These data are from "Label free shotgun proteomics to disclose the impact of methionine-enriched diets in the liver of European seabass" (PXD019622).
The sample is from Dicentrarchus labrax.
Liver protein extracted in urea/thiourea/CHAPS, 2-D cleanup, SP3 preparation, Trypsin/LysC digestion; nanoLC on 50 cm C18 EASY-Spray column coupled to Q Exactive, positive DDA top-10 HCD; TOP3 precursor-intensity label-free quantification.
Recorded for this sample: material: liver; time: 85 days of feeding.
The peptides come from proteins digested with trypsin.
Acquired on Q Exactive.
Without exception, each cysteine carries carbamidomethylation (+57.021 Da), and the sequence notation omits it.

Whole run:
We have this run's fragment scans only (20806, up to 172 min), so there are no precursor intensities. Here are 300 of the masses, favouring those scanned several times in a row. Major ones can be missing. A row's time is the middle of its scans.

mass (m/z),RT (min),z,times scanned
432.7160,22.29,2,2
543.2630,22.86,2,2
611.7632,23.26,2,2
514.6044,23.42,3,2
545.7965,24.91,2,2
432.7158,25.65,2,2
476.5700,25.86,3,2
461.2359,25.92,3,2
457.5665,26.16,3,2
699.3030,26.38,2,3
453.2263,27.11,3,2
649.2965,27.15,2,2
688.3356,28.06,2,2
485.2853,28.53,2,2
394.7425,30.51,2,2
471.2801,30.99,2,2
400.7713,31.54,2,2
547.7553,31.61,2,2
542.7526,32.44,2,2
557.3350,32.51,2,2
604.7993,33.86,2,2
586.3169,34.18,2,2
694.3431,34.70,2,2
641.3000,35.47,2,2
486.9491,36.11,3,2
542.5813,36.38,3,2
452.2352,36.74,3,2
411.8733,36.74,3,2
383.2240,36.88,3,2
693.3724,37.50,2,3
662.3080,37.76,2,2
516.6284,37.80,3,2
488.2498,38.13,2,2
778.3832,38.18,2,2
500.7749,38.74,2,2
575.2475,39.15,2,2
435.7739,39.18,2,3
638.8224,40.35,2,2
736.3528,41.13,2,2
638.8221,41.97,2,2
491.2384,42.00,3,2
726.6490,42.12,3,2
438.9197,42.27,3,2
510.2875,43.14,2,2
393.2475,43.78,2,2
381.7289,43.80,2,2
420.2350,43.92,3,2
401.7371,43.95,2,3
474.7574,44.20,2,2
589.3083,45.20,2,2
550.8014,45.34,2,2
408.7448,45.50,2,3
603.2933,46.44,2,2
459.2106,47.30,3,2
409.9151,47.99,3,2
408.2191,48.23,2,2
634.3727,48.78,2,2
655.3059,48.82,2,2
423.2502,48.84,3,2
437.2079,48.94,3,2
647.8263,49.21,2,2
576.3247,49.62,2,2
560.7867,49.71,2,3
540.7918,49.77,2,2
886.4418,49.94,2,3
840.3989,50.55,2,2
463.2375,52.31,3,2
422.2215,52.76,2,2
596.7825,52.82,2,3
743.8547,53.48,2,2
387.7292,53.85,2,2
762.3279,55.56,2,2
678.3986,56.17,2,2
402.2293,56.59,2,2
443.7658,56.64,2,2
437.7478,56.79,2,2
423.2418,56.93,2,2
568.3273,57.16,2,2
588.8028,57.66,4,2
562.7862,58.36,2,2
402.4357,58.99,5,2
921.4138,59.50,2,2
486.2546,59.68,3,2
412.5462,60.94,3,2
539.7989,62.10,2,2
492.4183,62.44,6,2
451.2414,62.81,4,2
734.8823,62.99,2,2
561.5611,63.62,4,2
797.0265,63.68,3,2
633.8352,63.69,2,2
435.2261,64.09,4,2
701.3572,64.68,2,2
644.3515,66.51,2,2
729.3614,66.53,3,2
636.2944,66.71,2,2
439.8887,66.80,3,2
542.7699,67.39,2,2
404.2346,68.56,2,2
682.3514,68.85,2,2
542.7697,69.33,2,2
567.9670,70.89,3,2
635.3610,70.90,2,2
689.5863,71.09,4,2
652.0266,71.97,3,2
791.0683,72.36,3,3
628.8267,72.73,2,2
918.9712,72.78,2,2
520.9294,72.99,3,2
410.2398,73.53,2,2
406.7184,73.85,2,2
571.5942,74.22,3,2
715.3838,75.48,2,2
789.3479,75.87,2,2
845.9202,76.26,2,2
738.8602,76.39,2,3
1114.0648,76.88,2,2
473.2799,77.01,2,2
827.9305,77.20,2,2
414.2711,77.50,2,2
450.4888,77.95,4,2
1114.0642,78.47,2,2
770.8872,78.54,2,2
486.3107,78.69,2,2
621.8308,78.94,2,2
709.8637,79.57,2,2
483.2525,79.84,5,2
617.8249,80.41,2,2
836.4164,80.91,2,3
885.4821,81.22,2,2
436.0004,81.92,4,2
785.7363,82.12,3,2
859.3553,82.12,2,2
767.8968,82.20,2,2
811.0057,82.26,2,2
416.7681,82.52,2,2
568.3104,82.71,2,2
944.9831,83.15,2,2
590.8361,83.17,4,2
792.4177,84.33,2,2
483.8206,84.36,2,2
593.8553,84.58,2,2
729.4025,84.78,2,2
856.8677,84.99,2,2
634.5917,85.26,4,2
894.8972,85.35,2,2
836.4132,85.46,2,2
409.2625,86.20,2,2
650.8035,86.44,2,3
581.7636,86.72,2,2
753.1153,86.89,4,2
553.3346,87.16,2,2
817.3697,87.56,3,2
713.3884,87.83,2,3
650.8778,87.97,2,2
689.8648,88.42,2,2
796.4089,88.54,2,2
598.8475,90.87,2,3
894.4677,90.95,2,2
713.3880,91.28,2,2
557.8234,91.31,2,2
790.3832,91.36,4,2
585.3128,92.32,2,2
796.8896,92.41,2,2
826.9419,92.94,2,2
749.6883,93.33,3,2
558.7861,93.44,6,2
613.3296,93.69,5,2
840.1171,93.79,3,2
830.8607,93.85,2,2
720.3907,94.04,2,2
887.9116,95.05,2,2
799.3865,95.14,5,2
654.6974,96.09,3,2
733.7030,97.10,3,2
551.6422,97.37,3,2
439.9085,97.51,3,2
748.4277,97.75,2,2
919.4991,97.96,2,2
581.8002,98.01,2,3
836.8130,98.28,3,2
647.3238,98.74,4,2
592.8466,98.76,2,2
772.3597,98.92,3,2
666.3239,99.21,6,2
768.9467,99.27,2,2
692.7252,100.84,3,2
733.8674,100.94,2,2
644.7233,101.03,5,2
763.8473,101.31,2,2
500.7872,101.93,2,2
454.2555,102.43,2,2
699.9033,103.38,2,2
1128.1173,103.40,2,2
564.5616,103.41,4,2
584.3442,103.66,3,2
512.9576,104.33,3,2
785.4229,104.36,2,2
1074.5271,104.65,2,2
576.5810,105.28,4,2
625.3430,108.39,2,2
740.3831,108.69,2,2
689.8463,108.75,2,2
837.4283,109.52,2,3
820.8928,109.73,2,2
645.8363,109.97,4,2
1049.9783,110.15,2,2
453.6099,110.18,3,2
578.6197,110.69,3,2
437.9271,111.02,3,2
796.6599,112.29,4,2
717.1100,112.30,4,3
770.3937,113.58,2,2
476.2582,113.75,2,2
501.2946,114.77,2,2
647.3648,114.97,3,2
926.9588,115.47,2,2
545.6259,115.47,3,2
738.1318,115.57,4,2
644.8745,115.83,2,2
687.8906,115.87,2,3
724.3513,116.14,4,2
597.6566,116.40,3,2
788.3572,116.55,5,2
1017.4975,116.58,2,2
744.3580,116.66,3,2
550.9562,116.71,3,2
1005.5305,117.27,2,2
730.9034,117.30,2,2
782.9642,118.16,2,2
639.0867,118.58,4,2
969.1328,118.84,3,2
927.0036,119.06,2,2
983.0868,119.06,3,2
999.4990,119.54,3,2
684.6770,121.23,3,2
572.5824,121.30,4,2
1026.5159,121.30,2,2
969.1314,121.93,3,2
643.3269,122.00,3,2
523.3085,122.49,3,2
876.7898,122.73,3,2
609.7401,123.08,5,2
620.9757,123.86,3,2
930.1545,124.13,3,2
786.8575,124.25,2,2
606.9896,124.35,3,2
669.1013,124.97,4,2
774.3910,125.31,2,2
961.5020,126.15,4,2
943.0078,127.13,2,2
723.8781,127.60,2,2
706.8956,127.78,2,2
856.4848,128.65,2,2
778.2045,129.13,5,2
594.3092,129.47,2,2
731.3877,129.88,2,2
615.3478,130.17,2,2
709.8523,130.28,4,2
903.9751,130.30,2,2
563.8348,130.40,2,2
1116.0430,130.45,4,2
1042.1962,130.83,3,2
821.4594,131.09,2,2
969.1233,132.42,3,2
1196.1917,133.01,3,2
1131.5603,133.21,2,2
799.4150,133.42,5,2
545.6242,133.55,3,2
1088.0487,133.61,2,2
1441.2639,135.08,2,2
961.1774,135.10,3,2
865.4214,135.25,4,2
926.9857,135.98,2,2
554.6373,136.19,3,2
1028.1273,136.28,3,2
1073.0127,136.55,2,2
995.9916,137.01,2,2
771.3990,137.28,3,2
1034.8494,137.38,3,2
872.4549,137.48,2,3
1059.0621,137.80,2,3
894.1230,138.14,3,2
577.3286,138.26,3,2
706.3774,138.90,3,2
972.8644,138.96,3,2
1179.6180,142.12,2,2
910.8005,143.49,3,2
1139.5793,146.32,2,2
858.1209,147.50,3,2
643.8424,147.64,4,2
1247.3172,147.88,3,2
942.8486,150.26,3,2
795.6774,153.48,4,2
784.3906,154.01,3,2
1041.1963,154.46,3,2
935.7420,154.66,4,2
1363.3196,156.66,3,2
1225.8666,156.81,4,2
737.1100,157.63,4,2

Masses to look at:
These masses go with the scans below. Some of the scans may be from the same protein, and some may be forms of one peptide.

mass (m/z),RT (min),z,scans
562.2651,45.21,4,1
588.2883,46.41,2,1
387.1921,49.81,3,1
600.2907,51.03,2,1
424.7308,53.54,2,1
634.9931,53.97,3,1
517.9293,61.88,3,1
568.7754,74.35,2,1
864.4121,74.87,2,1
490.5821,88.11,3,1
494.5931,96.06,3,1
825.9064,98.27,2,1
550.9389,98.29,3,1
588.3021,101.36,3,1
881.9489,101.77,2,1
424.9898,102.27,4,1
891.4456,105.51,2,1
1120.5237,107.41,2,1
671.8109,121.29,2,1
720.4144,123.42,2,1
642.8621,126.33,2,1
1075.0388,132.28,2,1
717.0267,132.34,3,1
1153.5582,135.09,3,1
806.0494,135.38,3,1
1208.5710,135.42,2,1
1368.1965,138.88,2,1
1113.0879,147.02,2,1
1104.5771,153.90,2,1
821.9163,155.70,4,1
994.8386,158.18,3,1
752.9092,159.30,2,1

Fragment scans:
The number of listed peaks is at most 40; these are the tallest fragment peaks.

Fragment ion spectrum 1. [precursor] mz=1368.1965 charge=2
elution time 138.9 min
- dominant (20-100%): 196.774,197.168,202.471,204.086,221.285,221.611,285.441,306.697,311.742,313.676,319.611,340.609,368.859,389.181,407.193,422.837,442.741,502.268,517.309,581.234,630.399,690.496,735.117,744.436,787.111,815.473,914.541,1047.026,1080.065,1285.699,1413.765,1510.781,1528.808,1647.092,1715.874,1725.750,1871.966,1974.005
Ion assignments: 1715.874 is y16, 815.473 is y8, 1871.966 is y18, 517.309 is y5, 914.541 is y9, 1413.765 is y13, 744.436 is y7, 1510.781 is y14-NH3, 630.399 is y6, 389.181 is b4-H2O, 502.268 is b5-H2O, 407.193 is b4
Interpretation: GTFTIQDTGVGMNQEELVANLGTIAR
Match probability: 90%
Could also be: none found

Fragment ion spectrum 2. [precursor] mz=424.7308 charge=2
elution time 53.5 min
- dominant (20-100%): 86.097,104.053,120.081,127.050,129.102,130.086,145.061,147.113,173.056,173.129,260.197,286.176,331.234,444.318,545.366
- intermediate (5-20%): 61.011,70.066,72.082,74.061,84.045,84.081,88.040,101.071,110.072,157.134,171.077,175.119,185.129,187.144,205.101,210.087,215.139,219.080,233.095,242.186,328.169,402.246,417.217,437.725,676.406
Ion assignments: 104.053 is Imm-M, 86.097 is Imm-L/I, 545.366 is y5, 147.113 is y1, 260.197 is y2, 331.234 is y3, 129.102 is y1-H2O, 444.318 is y4, 173.056 is b2, 145.061 is a2, 286.176 is internal TLA, 130.086 is y1-NH3, 84.081 is Imm-K-NH3, 676.406 is y6, 215.139 is internal TL, 187.144 is internal TL-CO, 185.129 is internal LA, 157.134 is internal LA-CO, 233.095 is internal MT, 417.217 is internal MTLA, 88.040 is Imm-D, 205.101 is internal MT-CO, 74.061 is Imm-T, 242.186 is y2-H2O
Interpretation: GDMTLALK
Match probability: 99%
Could also be: none found

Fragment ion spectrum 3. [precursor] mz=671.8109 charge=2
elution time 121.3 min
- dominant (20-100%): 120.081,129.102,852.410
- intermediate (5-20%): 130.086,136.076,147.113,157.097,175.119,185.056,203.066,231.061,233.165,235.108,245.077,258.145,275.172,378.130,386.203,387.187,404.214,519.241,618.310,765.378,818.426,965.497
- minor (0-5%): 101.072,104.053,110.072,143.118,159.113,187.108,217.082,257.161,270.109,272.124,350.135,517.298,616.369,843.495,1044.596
Ion assignments: 120.081 is Imm-F, 129.102 is y1-H2O, 852.410 is y7, 378.130 is b3, 231.061 is b2, 386.203 is y3-H2O, 618.310 is y5, 258.145 is y2-NH3, 519.241 is y4, 765.378 is y6, 245.077 is internal DE, 965.497 is y8, 147.113 is y1, 387.187 is y3-NH3, 404.214 is y3, 203.066 is a2, 235.108 is internal SF, 275.172 is y2, 130.086 is y1-NH3, 257.161 is y2-H2O, 217.082 is internal DE-CO, 101.072 is Imm-Q, 350.135 is a3
Interpretation: DDFLSFVDEQK
Match probability: 99%
Could also be: none found

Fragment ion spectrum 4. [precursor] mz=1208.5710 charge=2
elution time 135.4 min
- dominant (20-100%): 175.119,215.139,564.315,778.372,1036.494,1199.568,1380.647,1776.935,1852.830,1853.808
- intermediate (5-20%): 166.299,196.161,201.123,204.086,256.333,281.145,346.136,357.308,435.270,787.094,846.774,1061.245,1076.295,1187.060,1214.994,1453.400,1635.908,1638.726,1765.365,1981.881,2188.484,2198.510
Ion assignments: 564.315 is y4, 1380.647 is b12, 778.372 is y12^2, 175.119 is y1, 1199.568 is parent-H2O^2, 1852.830 is b16, 1036.494 is y8, 215.139 is a2, 1638.726 is b14, 435.270 is y3, 1981.881 is b17
Interpretation: ELLTTMGDRFTDEEVDELFR
Match probability: 90%
Could also be: none found

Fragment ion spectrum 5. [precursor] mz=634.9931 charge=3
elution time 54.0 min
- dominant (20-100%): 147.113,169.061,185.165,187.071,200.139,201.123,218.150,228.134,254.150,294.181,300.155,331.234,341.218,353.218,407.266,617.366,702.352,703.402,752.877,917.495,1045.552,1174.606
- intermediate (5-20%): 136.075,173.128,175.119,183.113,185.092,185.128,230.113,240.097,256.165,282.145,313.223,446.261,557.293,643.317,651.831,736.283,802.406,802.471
Ion assignments: 752.877 is y13^2, 147.113 is y1, 187.071 is b2, 300.155 is b3, 200.139 is y2-H2O, 702.352 is y12^2, 218.150 is y2, 703.402 is y6, 331.234 is y3, 201.123 is y2-NH3, 917.495 is y8, 1045.552 is y9, 169.061 is b2-H2O, 313.223 is y3-H2O, 230.113 is internal TQ, 282.145 is b3-H2O, 643.317 is y11-NH3^2, 651.831 is y11^2, 446.261 is y4, 557.293 is y5-H2O, 802.406 is y14^2, 802.471 is y7, 185.128 is internal IA
Interpretation: EGIVTTQEQDVKEDIAK
Match probability: 99%
Could also be: none found

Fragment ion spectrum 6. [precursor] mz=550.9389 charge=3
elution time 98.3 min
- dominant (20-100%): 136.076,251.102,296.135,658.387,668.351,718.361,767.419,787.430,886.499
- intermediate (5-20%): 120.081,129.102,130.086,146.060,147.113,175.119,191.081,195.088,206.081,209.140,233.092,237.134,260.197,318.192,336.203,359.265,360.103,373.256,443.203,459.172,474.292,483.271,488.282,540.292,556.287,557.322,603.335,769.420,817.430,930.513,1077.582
Ion assignments: 251.102 is a2, 136.076 is Imm-Y, 296.135 is internal TGH, 718.361 is y6, 120.081 is Imm-F, 147.113 is y1, 817.430 is y7, 260.197 is y2, 930.513 is y8, 129.102 is y1-H2O, 360.103 is internal DED, 1077.582 is y9, 459.172 is internal VDED, 130.086 is y1-NH3, 443.203 is internal TGHF, 603.335 is y5, 195.088 is internal GH, 359.265 is y3, 474.292 is y4
Interpretation: DYTGHFLVDEDVLK
Match probability: 99%
Could also be: none found
Likely also present: HVVFGQVVEGLDVVR/3 at m/z 551.64, with 175.119 is y1, 237.134 is b2, 336.203 is b3, 373.256 is y3, 483.271 is b4, 488.282 is y4, 540.292 is b5, 658.387 is y6, 668.351 is b6, 767.419 is b7, 787.430 is y7, 886.499 is y8

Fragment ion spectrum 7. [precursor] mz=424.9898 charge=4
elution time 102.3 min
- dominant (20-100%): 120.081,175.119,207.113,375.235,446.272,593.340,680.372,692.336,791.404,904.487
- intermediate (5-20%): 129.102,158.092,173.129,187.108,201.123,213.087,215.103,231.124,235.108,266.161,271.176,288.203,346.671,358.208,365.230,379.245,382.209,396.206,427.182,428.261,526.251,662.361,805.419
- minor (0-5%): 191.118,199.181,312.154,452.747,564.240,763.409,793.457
Ion assignments: 120.081 is Imm-F, 446.272 is y4, 680.372 is y6, 375.235 is y3, 791.404 is b7, 593.340 is y5, 207.113 is internal SF-CO, 692.336 is b6, 175.119 is y1, 904.487 is b8, 427.182 is internal PDVD, 173.129 is internal IS-CO, 266.161 is b2, 396.206 is b7^2, 271.176 is y2-NH3, 158.092 is y1-NH3, 288.203 is y2, 235.108 is internal SF, 526.251 is internal PDVDV, 346.671 is b6^2, 187.108 is internal DV-CO, 662.361 is y6-H2O, 358.208 is y3-NH3, 201.123 is internal IS, 213.087 is internal PD, 428.261 is y4-H2O, 215.103 is internal DV, 763.409 is a7, 452.747 is b8^2, 312.154 is internal PDV, 793.457 is y7
Interpretation: KHPDVDVLISFASLR
Match probability: 99%
Could also be: none found

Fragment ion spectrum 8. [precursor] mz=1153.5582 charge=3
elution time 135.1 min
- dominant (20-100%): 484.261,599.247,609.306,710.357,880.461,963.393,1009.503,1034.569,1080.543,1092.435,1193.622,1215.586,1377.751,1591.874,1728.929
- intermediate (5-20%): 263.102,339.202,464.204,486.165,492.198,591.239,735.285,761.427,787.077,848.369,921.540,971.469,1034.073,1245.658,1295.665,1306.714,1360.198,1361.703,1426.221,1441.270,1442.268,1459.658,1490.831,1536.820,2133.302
Ion assignments: 710.357 is y6, 1080.543 is y10, 1377.751 is y13, 1193.622 is y11, 880.461 is y8, 1009.503 is y9, 1034.569 is y19^2 13C, 1728.929 is y16, 484.261 is y4, 1591.874 is y15, 1306.714 is y12, 1490.831 is y14, 1034.073 is y19^2, 339.202 is internal PQI, 1360.198 is y24^2, 263.102 is internal FD, 1295.665 is y23^2, 591.239 is b6-H2O
Interpretation: SAFDSTMETMQYPQIHTIAIIAEGIPEAHTR
Match probability: 90%
Could also be: none found

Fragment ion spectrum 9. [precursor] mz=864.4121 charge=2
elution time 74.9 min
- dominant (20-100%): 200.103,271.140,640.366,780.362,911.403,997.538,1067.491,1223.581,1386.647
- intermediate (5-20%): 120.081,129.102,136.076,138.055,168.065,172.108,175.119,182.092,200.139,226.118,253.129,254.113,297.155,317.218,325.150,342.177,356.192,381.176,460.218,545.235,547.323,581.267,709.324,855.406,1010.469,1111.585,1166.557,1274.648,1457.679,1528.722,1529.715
Ion assignments: 1067.491 is y10, 1223.581 is y12, 911.403 is y8, 1386.647 is y13, 200.103 is b2, 271.140 is b3, 780.362 is y7, 136.076 is Imm-Y, 254.113 is b3-NH3, 325.150 is b4-NH3, 545.235 is b6-NH3, 172.108 is a2, 855.406 is parent-H2O^2, 1166.557 is y11, 342.177 is b4, 1010.469 is y9, 175.119 is y1, 1457.679 is y14, 253.129 is b3-H2O, 1529.715 is y15 13C, 182.092 is b2-H2O, 1528.722 is y15, 581.267 is y5, 709.324 is y6
Interpretation: QAAAYGVGVMAQYGGER
Match probability: 99%
Could also be: none found

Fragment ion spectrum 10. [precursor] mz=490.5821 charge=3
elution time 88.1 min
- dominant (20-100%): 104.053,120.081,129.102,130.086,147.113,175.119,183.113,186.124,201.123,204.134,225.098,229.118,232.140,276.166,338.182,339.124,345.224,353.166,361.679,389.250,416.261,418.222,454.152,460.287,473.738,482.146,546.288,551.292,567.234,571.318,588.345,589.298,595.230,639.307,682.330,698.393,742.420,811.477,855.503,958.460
Ion assignments: -
Interpretation: no confident match

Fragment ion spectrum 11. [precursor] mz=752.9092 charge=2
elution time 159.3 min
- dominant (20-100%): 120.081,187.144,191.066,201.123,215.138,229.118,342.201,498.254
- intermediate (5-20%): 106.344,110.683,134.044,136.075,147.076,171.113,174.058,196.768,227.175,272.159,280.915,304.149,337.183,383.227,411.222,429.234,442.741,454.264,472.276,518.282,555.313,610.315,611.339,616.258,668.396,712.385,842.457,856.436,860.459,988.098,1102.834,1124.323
Ion assignments: 201.123 is a2, 229.118 is b2, 191.066 is y2, 187.144 is internal LT-CO, 215.138 is internal LT, 342.201 is b3, 498.254 is b5-H2O, 304.149 is y3, 134.044 is y1, 171.113 is internal GL, 411.222 is b4-H2O, 611.339 is b6-H2O, 429.234 is b4, 856.436 is b9-H2O, 272.159 is internal TIG, 712.385 is b7-H2O, 227.175 is internal LI, 518.282 is y5
Interpretation: DLISSLTSGLLTIGD
Match probability: 99%
Could also be: none found

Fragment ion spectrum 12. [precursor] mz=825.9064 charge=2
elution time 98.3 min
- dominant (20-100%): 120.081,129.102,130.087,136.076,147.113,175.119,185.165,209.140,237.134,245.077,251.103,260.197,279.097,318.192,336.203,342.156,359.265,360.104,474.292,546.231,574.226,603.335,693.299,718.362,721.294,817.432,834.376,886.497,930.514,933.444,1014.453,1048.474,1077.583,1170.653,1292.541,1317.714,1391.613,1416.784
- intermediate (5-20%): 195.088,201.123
The same neutral mass as scan 6, in a different charge state and at about the same time. The peaks in common include that scan's y2, y3, y4, y5, y6, y7, y8 and y9.
Ion assignments: 147.113 is y1, 129.102 is y1-H2O, 1077.583 is y9, 260.197 is y2, 251.103 is a2, 1292.541 is b11, 130.087 is y1-NH3, 546.231 is a5, 930.514 is y8, 574.226 is b5, 721.294 is b6, 817.432 is y7, 603.335 is y5, 933.444 is b8, 359.265 is y3, 693.299 is a6, 834.376 is b7, 1391.613 is b12, 120.081 is Imm-F, 474.292 is y4, 360.104 is internal DED, 718.362 is y6, 279.097 is b2, 1048.474 is b9, 136.076 is Imm-Y, 342.156 is internal GHF, 245.077 is internal DE, 195.088 is internal GH
Interpretation: DYTGHFLVDEDVLK
Match probability: 99%
Could also be: none found

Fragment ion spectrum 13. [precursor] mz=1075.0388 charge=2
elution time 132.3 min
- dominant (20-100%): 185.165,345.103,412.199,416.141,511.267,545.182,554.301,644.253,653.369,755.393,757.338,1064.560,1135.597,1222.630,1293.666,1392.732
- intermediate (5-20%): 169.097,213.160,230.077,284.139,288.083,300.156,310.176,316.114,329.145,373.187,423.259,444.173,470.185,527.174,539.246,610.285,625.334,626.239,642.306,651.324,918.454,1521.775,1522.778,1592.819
Ion assignments: 1064.560 is y8, 1293.666 is y11, 1222.630 is y10, 185.165 is a2, 554.301 is y4, 1392.732 is y12, 412.199 is internal PWQ, 511.267 is internal PWQV, 1135.597 is y9, 757.338 is b8, 345.103 is internal GGDD, 653.369 is y5, 755.393 is internal PWQVML, 310.176 is y2, 1522.778 is y13 13C, 1521.775 is y13, 329.145 is internal VGGD, 316.114 is internal DAE, 642.306 is internal PWQVM, 300.156 is internal AEV, 213.160 is b2, 423.259 is y3, 1592.819 is y14, 610.285 is b7-H2O, 539.246 is b6-H2O, 284.139 is internal PW, 169.097 is internal AP, 288.083 is internal GDD, 230.077 is internal GGD
Interpretation: IVGGDDAEVASAPWQVMLYK
Match probability: 99%
Could also be: none found

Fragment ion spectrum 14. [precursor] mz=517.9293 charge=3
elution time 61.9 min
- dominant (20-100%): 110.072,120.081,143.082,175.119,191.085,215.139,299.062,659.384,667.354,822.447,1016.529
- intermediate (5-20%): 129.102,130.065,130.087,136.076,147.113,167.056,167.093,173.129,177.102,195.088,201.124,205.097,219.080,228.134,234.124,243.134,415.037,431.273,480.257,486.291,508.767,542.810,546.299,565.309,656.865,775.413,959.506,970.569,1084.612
Ion assignments: 191.085 is a2, 822.447 is y6, 120.081 is Imm-F, 110.072 is Imm-H, 175.119 is y1, 659.384 is y5, 667.354 is y11^2, 1016.529 is y8, 431.273 is y3, 195.088 is internal GH, 136.076 is Imm-Y, 508.767 is y8^2, 480.257 is y7^2, 177.102 is internal GF-CO, 219.080 is b2, 546.299 is y4, 565.309 is y9^2, 959.506 is y7, 205.097 is internal GF, 167.093 is internal GH-CO
Interpretation: SMGFIGHYLDQKR
Match probability: 99%
Could also be: none found

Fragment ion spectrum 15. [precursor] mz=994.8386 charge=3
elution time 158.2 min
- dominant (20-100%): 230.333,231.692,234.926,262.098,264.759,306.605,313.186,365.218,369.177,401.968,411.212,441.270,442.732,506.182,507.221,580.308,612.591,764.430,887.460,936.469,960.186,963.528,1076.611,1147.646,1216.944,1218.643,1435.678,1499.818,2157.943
Ion assignments: 580.308 is y5, 963.528 is y9, 1076.611 is y10, 1147.646 is y11, 764.430 is y7, 313.186 is internal QLA, 365.218 is y3
Interpretation: IMTGDMTLVDELSGMQLAIQAAISQAFK
Match probability: 60%
Could also be: none found

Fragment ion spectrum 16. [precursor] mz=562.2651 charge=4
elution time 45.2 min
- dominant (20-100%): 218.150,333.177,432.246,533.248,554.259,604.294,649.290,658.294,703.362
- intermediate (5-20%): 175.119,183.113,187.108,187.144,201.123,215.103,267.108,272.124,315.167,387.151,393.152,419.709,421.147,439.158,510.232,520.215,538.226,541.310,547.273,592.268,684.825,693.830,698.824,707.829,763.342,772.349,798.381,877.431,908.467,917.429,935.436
Ion assignments: 604.294 is y6, 218.150 is y2, 658.294 is b12^2, 432.246 is y4, 703.362 is y7, 649.290 is b12-H2O^2, 333.177 is y3, 707.829 is b13^2, 421.147 is b4-H2O, 547.273 is y5, 538.226 is b5, 772.349 is b14^2, 439.158 is b4, 763.342 is b14-H2O^2, 520.215 is b5-H2O, 917.429 is b8-H2O, 387.151 is internal GDVD, 267.108 is internal HE, 798.381 is b7, 935.436 is b8, 201.123 is y2-NH3, 187.108 is internal DV-CO, 592.268 is b10-H2O^2, 510.232 is a5, 698.824 is b13-H2O^2, 315.167 is y3-H2O, 215.103 is internal DV, 272.124 is internal VGD
Interpretation: EGDHVLFHHEGGVEVGDVDAK
Match probability: 99%
Could also be: none found

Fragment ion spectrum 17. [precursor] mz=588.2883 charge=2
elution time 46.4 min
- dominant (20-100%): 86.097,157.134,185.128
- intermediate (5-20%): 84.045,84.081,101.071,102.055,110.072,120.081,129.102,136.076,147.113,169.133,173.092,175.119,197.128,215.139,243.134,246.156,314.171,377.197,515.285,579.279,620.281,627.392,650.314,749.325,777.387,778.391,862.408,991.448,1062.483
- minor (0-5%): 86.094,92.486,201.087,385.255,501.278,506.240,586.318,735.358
Ion assignments: 86.097 is Imm-L/I, 157.134 is a2, 185.128 is b2, 749.325 is y6, 314.171 is b3, 991.448 is y8, 620.281 is y5, 215.139 is internal EI-CO, 862.408 is y7, 175.119 is y1, 102.055 is Imm-E, 84.045 is Imm-E-H2O, 579.279 is parent-H2O^2, 1062.483 is y9, 173.092 is internal AE-CO, 377.197 is y3, 243.134 is internal EI, 246.156 is y2, 201.087 is internal AE, 506.240 is y4
Interpretation: IAEIENEMAR
Match probability: 99%
Could also be: none found

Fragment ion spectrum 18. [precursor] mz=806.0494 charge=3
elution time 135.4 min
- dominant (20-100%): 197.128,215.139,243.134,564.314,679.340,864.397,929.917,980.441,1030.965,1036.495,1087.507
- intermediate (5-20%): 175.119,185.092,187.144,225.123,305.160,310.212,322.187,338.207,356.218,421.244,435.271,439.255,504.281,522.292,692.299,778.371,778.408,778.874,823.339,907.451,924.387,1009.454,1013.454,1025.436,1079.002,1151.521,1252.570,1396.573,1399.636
Same neutral mass as scan 4, in a different charge state and at about the same time. Shared peaks include that scan's y1, y3, y4, y8 and y12^2.
Ion assignments: 215.139 is a2, 1030.965 is y17^2, 243.134 is b2, 564.314 is y4, 980.441 is y16^2, 1087.507 is y18^2, 864.397 is y14^2, 1036.495 is y8, 679.340 is y5, 929.917 is y15^2, 175.119 is y1, 435.271 is y3, 778.408 is y6, 907.451 is y7, 225.123 is b2-H2O, 778.874 is y12^2 13C, 439.255 is b4-H2O, 338.207 is b3-H2O, 1151.521 is y9, 1399.636 is y11, 1079.002 is y18-NH3^2, 778.371 is y12^2, 1252.570 is y10, 322.187 is y2, 356.218 is b3, 305.160 is y2-NH3
Interpretation: ELLTTMGDRFTDEEVDELFR
Match probability: 99%
Could also be: none found

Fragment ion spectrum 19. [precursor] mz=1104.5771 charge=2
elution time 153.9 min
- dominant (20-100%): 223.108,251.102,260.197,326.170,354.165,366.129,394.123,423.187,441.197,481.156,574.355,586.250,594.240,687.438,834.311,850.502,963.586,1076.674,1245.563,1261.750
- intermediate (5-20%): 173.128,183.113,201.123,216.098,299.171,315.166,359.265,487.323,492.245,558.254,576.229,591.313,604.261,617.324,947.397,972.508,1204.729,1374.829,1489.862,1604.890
Ion assignments: 850.502 is y7, 1261.750 is y11, 423.187 is b4-H2O, 574.355 is y5, 481.156 is internal SYDD, 586.250 is b5-H2O, 963.586 is y8, 441.197 is b4, 687.438 is y6, 223.108 is internal SY-CO, 1076.674 is y9, 1245.563 is b11, 354.165 is b3, 251.102 is internal SY, 260.197 is y2, 394.123 is internal YDD, 366.129 is internal SYD, 834.311 is b7, 326.170 is a3, 1489.862 is y13, 604.261 is b5, 487.323 is y4, 1604.890 is y14, 183.113 is internal IS-H2O, 201.123 is internal IS, 216.098 is internal SQ, 1374.829 is y12, 359.265 is y3, 1204.729 is y10, 299.171 is internal LGQ, 947.397 is b8, 315.166 is internal SQV, 492.245 is internal YLSQ, 173.128 is internal IS-CO
Interpretation: [-17.0265]-QEISYDDLGQLIYLSQVLK
Match probability: 99%
Could also be: none found

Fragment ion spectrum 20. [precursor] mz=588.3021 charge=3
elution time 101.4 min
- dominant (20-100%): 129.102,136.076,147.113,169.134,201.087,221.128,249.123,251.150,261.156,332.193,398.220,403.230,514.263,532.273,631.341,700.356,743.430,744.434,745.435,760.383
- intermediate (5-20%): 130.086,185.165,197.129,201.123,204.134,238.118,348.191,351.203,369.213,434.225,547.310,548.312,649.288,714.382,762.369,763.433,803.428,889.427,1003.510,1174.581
Ion assignments: 136.076 is Imm-Y, 532.273 is y6, 631.341 is y7, 403.230 is y5, 261.156 is y3, 332.193 is y4, 760.383 is y8, 129.102 is y1-H2O, 201.087 is internal AE, 514.263 is y6-H2O, 147.113 is y1, 803.428 is b8, 889.427 is y9, 714.382 is b7-H2O, 204.134 is y2, 369.213 is b4, 130.086 is y1-NH3, 1003.510 is b10, 351.203 is b4-H2O
Interpretation: LPGTIYSAAEEVEAAGGK
Match probability: 99%
Could also be: none found

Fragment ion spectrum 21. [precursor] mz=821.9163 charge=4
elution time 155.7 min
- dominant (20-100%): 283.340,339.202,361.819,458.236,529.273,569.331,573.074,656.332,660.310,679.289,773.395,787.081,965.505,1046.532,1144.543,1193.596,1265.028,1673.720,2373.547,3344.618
Ion assignments: -
Interpretation: unknown

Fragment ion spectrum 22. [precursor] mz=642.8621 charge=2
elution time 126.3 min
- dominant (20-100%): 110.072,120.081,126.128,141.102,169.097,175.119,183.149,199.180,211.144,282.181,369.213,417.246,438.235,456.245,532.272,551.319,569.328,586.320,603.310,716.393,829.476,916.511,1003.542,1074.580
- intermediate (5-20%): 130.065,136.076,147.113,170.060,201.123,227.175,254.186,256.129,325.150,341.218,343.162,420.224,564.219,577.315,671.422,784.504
Ion assignments: 716.393 is y6, 417.246 is y3, 175.119 is y1, 438.235 is b4-H2O, 456.245 is b4, 586.320 is y10^2, 551.319 is b5-H2O, 829.476 is y7, 199.180 is a2, 569.328 is b5, 227.175 is b2, 577.315 is y10-H2O^2, 343.162 is internal LDN
Interpretation: LLDNLVAELQ[+0.9840]R
Match probability: 95%
Could also be: none found

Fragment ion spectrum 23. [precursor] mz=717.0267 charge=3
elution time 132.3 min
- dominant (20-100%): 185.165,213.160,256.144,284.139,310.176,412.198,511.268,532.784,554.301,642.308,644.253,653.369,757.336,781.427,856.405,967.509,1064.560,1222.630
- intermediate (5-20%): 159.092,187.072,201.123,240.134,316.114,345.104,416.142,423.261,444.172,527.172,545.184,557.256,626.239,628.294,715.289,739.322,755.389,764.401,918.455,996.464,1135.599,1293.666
The same neutral mass as scan 13, in a different charge state and at about the same time. The peaks in common include that scan's y2, y3, y4, y5, y8, y9, y10 and y11.
Ion assignments: 1064.560 is y8, 757.336 is b8, 185.165 is a2, 412.198 is internal PWQ, 284.139 is internal PW, 213.160 is b2, 511.268 is internal PWQV, 532.784 is y8^2, 310.176 is y2, 554.301 is y4, 781.427 is y6, 967.509 is y7, 256.144 is internal PW-CO, 653.369 is y5, 642.308 is internal PWQVM, 1222.630 is y10, 856.405 is b9, 755.389 is internal PWQVML, 1293.666 is y11, 345.104 is internal GGDD, 423.261 is y3, 996.464 is b11-H2O, 159.092 is Imm-W, 628.294 is b7, 764.401 is y6-NH3, 739.322 is b8-H2O, 1135.599 is y9, 316.114 is internal DAE, 557.256 is b6, 187.072 is internal DA
Interpretation: IVGGDDAEVASAPWQVMLYK
Match probability: 99%
Could also be: none found

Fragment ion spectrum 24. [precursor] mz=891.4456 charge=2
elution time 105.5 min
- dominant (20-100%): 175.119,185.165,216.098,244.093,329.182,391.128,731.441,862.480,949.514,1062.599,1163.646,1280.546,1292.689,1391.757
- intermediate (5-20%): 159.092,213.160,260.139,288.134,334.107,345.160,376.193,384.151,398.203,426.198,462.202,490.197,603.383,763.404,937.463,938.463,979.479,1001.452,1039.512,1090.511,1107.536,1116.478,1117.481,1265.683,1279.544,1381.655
Ion assignments: -
Interpretation: none found

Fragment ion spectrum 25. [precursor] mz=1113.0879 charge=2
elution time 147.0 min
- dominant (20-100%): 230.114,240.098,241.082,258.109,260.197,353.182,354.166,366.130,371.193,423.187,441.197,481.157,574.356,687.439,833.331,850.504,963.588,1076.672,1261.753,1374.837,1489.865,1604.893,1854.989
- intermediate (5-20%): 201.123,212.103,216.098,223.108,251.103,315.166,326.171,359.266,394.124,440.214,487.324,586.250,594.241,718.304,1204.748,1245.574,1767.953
Compared with scan 19, this peptide measures about 17.02 Da heavier. Shared peaks include that scan's y6, y7, y8, y9, y11, y12, y13 and y14. Moved by the same mass: that scan's b3 to 371.193.
Ion assignments: 850.504 is y7, 258.109 is b2, 1261.753 is y11, 574.356 is y5, 963.588 is y8, 371.193 is b3, 687.439 is y6, 1076.672 is y9, 240.098 is b2-H2O, 1604.893 is y14, 1854.989 is y16, 230.114 is a2, 1374.837 is y12, 354.166 is b3-NH3, 481.157 is internal SYDD, 441.197 is b4-NH3, 260.197 is y2, 1489.865 is y13, 353.182 is b3-H2O, 366.130 is internal SYD, 241.082 is b2-NH3, 833.331 is b7-H2O, 440.214 is b4-H2O, 359.266 is y3, 223.108 is internal SY-CO, 201.123 is internal IS, 1767.953 is y15, 315.166 is internal SQV, 718.304 is b6-H2O, 216.098 is internal SQ, 1245.574 is b11-NH3, 394.124 is internal YDD, 251.103 is internal SY, 487.324 is y4
Interpretation: QEISYDDLGQLIYLSQVLK
Match probability: 99%
Could also be: none found

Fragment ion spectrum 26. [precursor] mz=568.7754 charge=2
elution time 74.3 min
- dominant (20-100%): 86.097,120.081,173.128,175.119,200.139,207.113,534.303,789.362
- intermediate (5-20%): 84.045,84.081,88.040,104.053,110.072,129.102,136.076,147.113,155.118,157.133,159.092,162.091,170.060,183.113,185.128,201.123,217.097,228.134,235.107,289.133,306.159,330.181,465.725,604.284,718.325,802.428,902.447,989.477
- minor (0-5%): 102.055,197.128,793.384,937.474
Ion assignments: 86.097 is Imm-L/I, 120.081 is Imm-F, 789.362 is y6, 207.113 is a2, 173.128 is internal SL-CO, 175.119 is y1, 718.325 is y5, 159.092 is Imm-W, 235.107 is b2, 201.123 is internal SL, 902.447 is y7, 330.181 is b3-H2O, 183.113 is internal SL-H2O, 989.477 is y8, 217.097 is b2-H2O, 604.284 is y4, 157.133 is internal LA-CO, 185.128 is internal LA, 84.045 is Imm-E-H2O, 102.055 is Imm-E
Interpretation: FSLANNWER
Match probability: 99%
Could also be: none found

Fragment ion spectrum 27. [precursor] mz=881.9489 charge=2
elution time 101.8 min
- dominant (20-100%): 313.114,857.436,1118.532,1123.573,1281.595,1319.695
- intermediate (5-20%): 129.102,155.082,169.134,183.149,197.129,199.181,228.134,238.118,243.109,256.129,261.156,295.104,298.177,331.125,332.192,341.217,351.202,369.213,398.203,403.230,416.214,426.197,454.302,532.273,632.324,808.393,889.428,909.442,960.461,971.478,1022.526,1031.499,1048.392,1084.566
The same neutral mass as scan 20, at another charge and at about the same time. Recurring here: that scan's b4, y3, y4, y5, y6 and y9.
Ion assignments: 1281.595 is y13, 1118.532 is y12, 369.213 is b4, 256.129 is internal PGT, 351.202 is b4-H2O, 238.118 is internal PGT-H2O, 532.273 is y6, 261.156 is y3, 403.230 is y5, 960.461 is y10, 341.217 is a4, 332.192 is y4, 1031.499 is y11, 129.102 is y1-H2O, 889.428 is y9, 183.149 is a2
Interpretation: LPGTIYSAAEEVEAAGGK
Match probability: 99%
Could also be: none found

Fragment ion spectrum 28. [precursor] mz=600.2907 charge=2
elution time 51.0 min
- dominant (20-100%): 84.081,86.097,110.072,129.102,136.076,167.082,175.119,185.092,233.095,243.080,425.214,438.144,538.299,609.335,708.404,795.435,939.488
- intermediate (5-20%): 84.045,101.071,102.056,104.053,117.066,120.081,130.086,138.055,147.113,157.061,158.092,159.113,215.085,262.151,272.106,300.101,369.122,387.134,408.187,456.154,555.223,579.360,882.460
Ion assignments: 609.335 is y5, 939.488 is y9, 86.097 is Imm-L/I, 233.095 is a2, 538.299 is y4, 243.080 is b2-H2O, 425.214 is y3, 708.404 is y6, 795.435 is y7, 136.076 is Imm-Y, 175.119 is y1, 84.045 is Imm-E-H2O, 387.134 is b4-H2O, 262.151 is y2, 300.101 is b3-H2O, 102.056 is a1, 882.460 is y8, 104.053 is Imm-M, 408.187 is y3-NH3, 158.092 is y1-NH3
Interpretation: EMGSSVALYSR
Match probability: 99%
Could also be: none found

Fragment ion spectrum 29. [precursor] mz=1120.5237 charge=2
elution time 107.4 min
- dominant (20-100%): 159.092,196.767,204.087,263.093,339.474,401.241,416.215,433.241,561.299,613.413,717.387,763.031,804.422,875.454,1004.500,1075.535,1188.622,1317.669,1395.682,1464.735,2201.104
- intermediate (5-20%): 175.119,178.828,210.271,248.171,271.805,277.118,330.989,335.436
Ion assignments: 1075.535 is y11, 1464.735 is y14, 1188.622 is y12, 875.454 is y9, 1317.669 is y13, 804.422 is y8, 561.299 is y5, 717.387 is y7, 1004.500 is y10, 159.092 is Imm-W, 416.215 is y4-NH3, 433.241 is y4, 277.118 is internal FE
Interpretation: WSSDGSGVFEIAEASGVQQGTK
Match probability: 90%
Could also be: none found

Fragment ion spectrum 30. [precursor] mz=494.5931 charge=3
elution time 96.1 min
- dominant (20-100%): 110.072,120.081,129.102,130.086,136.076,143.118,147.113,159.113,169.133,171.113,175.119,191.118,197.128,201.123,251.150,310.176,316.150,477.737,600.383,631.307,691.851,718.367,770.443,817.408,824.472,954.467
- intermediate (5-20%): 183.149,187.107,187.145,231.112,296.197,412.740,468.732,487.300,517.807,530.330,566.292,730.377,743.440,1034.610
Ion assignments: 120.081 is Imm-F, 110.072 is Imm-H, 817.408 is y7, 136.076 is Imm-Y, 129.102 is y1-H2O, 954.467 is y8, 147.113 is y1, 316.150 is internal SDI, 159.113 is a2, 477.737 is y8^2, 310.176 is y2, 130.086 is y1-NH3, 691.851 is y12^2, 251.150 is internal LH, 631.307 is y5, 187.107 is b2, 468.732 is y8-H2O^2, 730.377 is y6
Interpretation: VSDILHSVFSSYK
Match probability: 99%
Could also be: none found

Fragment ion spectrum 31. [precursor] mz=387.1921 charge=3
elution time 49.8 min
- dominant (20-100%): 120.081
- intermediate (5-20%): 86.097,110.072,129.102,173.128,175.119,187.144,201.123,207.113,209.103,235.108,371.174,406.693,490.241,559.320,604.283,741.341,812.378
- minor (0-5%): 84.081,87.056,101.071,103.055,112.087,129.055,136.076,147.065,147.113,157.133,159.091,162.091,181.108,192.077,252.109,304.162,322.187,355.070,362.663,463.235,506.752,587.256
Ion assignments: 120.081 is Imm-F, 173.128 is internal SL-CO, 86.097 is Imm-L/I, 110.072 is Imm-H, 604.283 is y4, 371.174 is y5^2, 175.119 is y1, 201.123 is internal SL, 812.378 is y6, 741.341 is y5, 235.108 is b2, 406.693 is y6^2, 490.241 is y3, 209.103 is internal AH, 207.113 is a2, 506.752 is y8^2, 252.109 is internal HN, 587.256 is y4-NH3, 181.108 is internal AH-CO, 304.162 is y2, 322.187 is internal LAH, 463.235 is y7^2, 87.056 is Imm-N, 362.663 is y5-NH3^2, 159.091 is Imm-W, 112.087 is Imm-R-NH3
Interpretation: FSLAHNWER
Match probability: 99%
Could also be: none found

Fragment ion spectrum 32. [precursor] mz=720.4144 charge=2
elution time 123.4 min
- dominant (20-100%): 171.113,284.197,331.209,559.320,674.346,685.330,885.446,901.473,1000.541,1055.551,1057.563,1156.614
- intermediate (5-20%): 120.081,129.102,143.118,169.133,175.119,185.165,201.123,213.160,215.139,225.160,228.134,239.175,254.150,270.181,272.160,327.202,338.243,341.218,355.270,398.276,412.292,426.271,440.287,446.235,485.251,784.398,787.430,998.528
Ion assignments: 1057.563 is y10, 284.197 is b3, 901.473 is y8, 331.209 is y3, 171.113 is b2, 674.346 is y6, 559.320 is y5, 1000.541 is y9, 175.119 is y1, 787.430 is y7, 143.118 is a2, 327.202 is internal VNL, 185.165 is internal LV-CO, 412.292 is a5, 270.181 is internal GLV, 446.235 is y4, 440.287 is b5, 228.134 is internal NL, 213.160 is internal LV
Interpretation: LGLVGVNLDLN[+0.9840]GVR
Match probability: 99%
Could also be: none found

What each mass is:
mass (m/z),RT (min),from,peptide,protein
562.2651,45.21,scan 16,EGDHVLFHHEGGVEVGDVDAK,a variant or close relative of ATP-citrate synthase (A0A8C4HXR0)
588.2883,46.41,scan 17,IAEIENEMAR,drg1
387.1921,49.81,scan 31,FSLAHNWER,a variant or close relative of UDP-glucuronosyltransferase (A0A8P4G494)
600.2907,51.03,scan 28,EMGSSVALYSR,trap1
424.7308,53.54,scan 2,GDMTLALK,Hydroxysteroid dehydrogenase-like protein 2 (A0A8P4KP60)
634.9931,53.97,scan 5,EGIVTTQEQDVKEDIAK,trap1
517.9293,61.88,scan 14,SMGFIGHYLDQKR,ATP-citrate synthase (A0A8C4HXR0)
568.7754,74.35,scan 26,FSLANNWER,UDP-glucuronosyltransferase (A0A8P4G494)
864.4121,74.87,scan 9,QAAAYGVGVMAQYGGER,kpnb3
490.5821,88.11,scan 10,no label,-
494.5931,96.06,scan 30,VSDILHSVFSSYK,kpnb3
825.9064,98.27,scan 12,DYTGHFLVDEDVLK,Hydroxysteroid dehydrogenase-like protein 2 (A0A8P4KP60)
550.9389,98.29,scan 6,DYTGHFLVDEDVLK,Hydroxysteroid dehydrogenase-like protein 2 (A0A8P4KP60)
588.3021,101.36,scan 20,LPGTIYSAAEEVEAAGGK,Hydroxysteroid dehydrogenase-like protein 2 (A0A8P4KP60)
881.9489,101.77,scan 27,LPGTIYSAAEEVEAAGGK,Hydroxysteroid dehydrogenase-like protein 2 (A0A8P4KP60)
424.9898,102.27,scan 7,KHPDVDVLISFASLR,ATP-citrate synthase (A0A8C4HXR0)
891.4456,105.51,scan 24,no label,-
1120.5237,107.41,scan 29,WSSDGSGVFEIAEASGVQQGTK,trap1
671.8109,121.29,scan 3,DDFLSFVDEQK,tmx1
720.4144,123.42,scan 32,LGLVGVNLDLN[+0.9840]GVR,ATP-citrate synthase (A0A8C4HXR0)
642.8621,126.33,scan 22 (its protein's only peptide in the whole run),LLDNLVAELQ[+0.9840]R,Signal transducer and activator of transcription (A0A8P4KMN0) (rests on one peptide)
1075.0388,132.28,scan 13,IVGGDDAEVASAPWQVMLYK,Prothrombin (A0A8C4GZK5)
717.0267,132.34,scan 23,IVGGDDAEVASAPWQVMLYK,Prothrombin (A0A8C4GZK5)
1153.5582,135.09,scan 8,SAFDSTMETMQYPQIHTIAIIAEGIPEAHTR,ATP-citrate synthase (A0A8C4HXR0)
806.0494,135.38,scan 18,ELLTTMGDRFTDEEVDELFR,myl9b
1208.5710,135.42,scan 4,ELLTTMGDRFTDEEVDELFR,myl9b
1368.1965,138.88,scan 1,GTFTIQDTGVGMNQEELVANLGTIAR,trap1
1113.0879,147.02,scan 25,QEISYDDLGQLIYLSQVLK,Cholesterol 24-hydroxylase (A0A8C4HU88)
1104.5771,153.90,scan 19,[-17.0265]-QEISYDDLGQLIYLSQVLK,Cholesterol 24-hydroxylase (A0A8C4HU88)
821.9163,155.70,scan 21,no label,-
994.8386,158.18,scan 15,IMTGDMTLVDELSGMQLAIQAAISQAFK (uncertain),"lzic, if the peptide is right"
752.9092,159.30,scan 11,DLISSLTSGLLTIGD,ATP-citrate synthase (A0A8C4HXR0)

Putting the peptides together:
- Scans 1, 5, 28 and 29: 4 peptides of Heat shock protein 75 kDa, mitochondrial (trap1, A0A8P4GB56). These scans cover residues 167-192, 246-267, 373-383 and 465-481 of its 719 residues.
- Scans 2, 6, 12, 20 and 27: 3 peptides of Hydroxysteroid dehydrogenase-like protein 2 (LOC127367653, A0A8P4KP60). These scans cover residues 53-70, 240-253 and 395-402 of its 415 residues.
- Scans 7, 8, 11, 14, 16 and 32: 6 peptides of ATP-citrate synthase (A0A8C4HXR0) or of its close relatives.
- Scans 9 and 30: 2 peptides of Importin-5 (kpnb3, A0A8C4IUE8). These scans cover residues 838-850 and 919-935 of its 1093 residues.
- Scans 26 and 31: 2 peptides of UDP-glucuronosyltransferase (A0A8P4G494) or of its close relatives.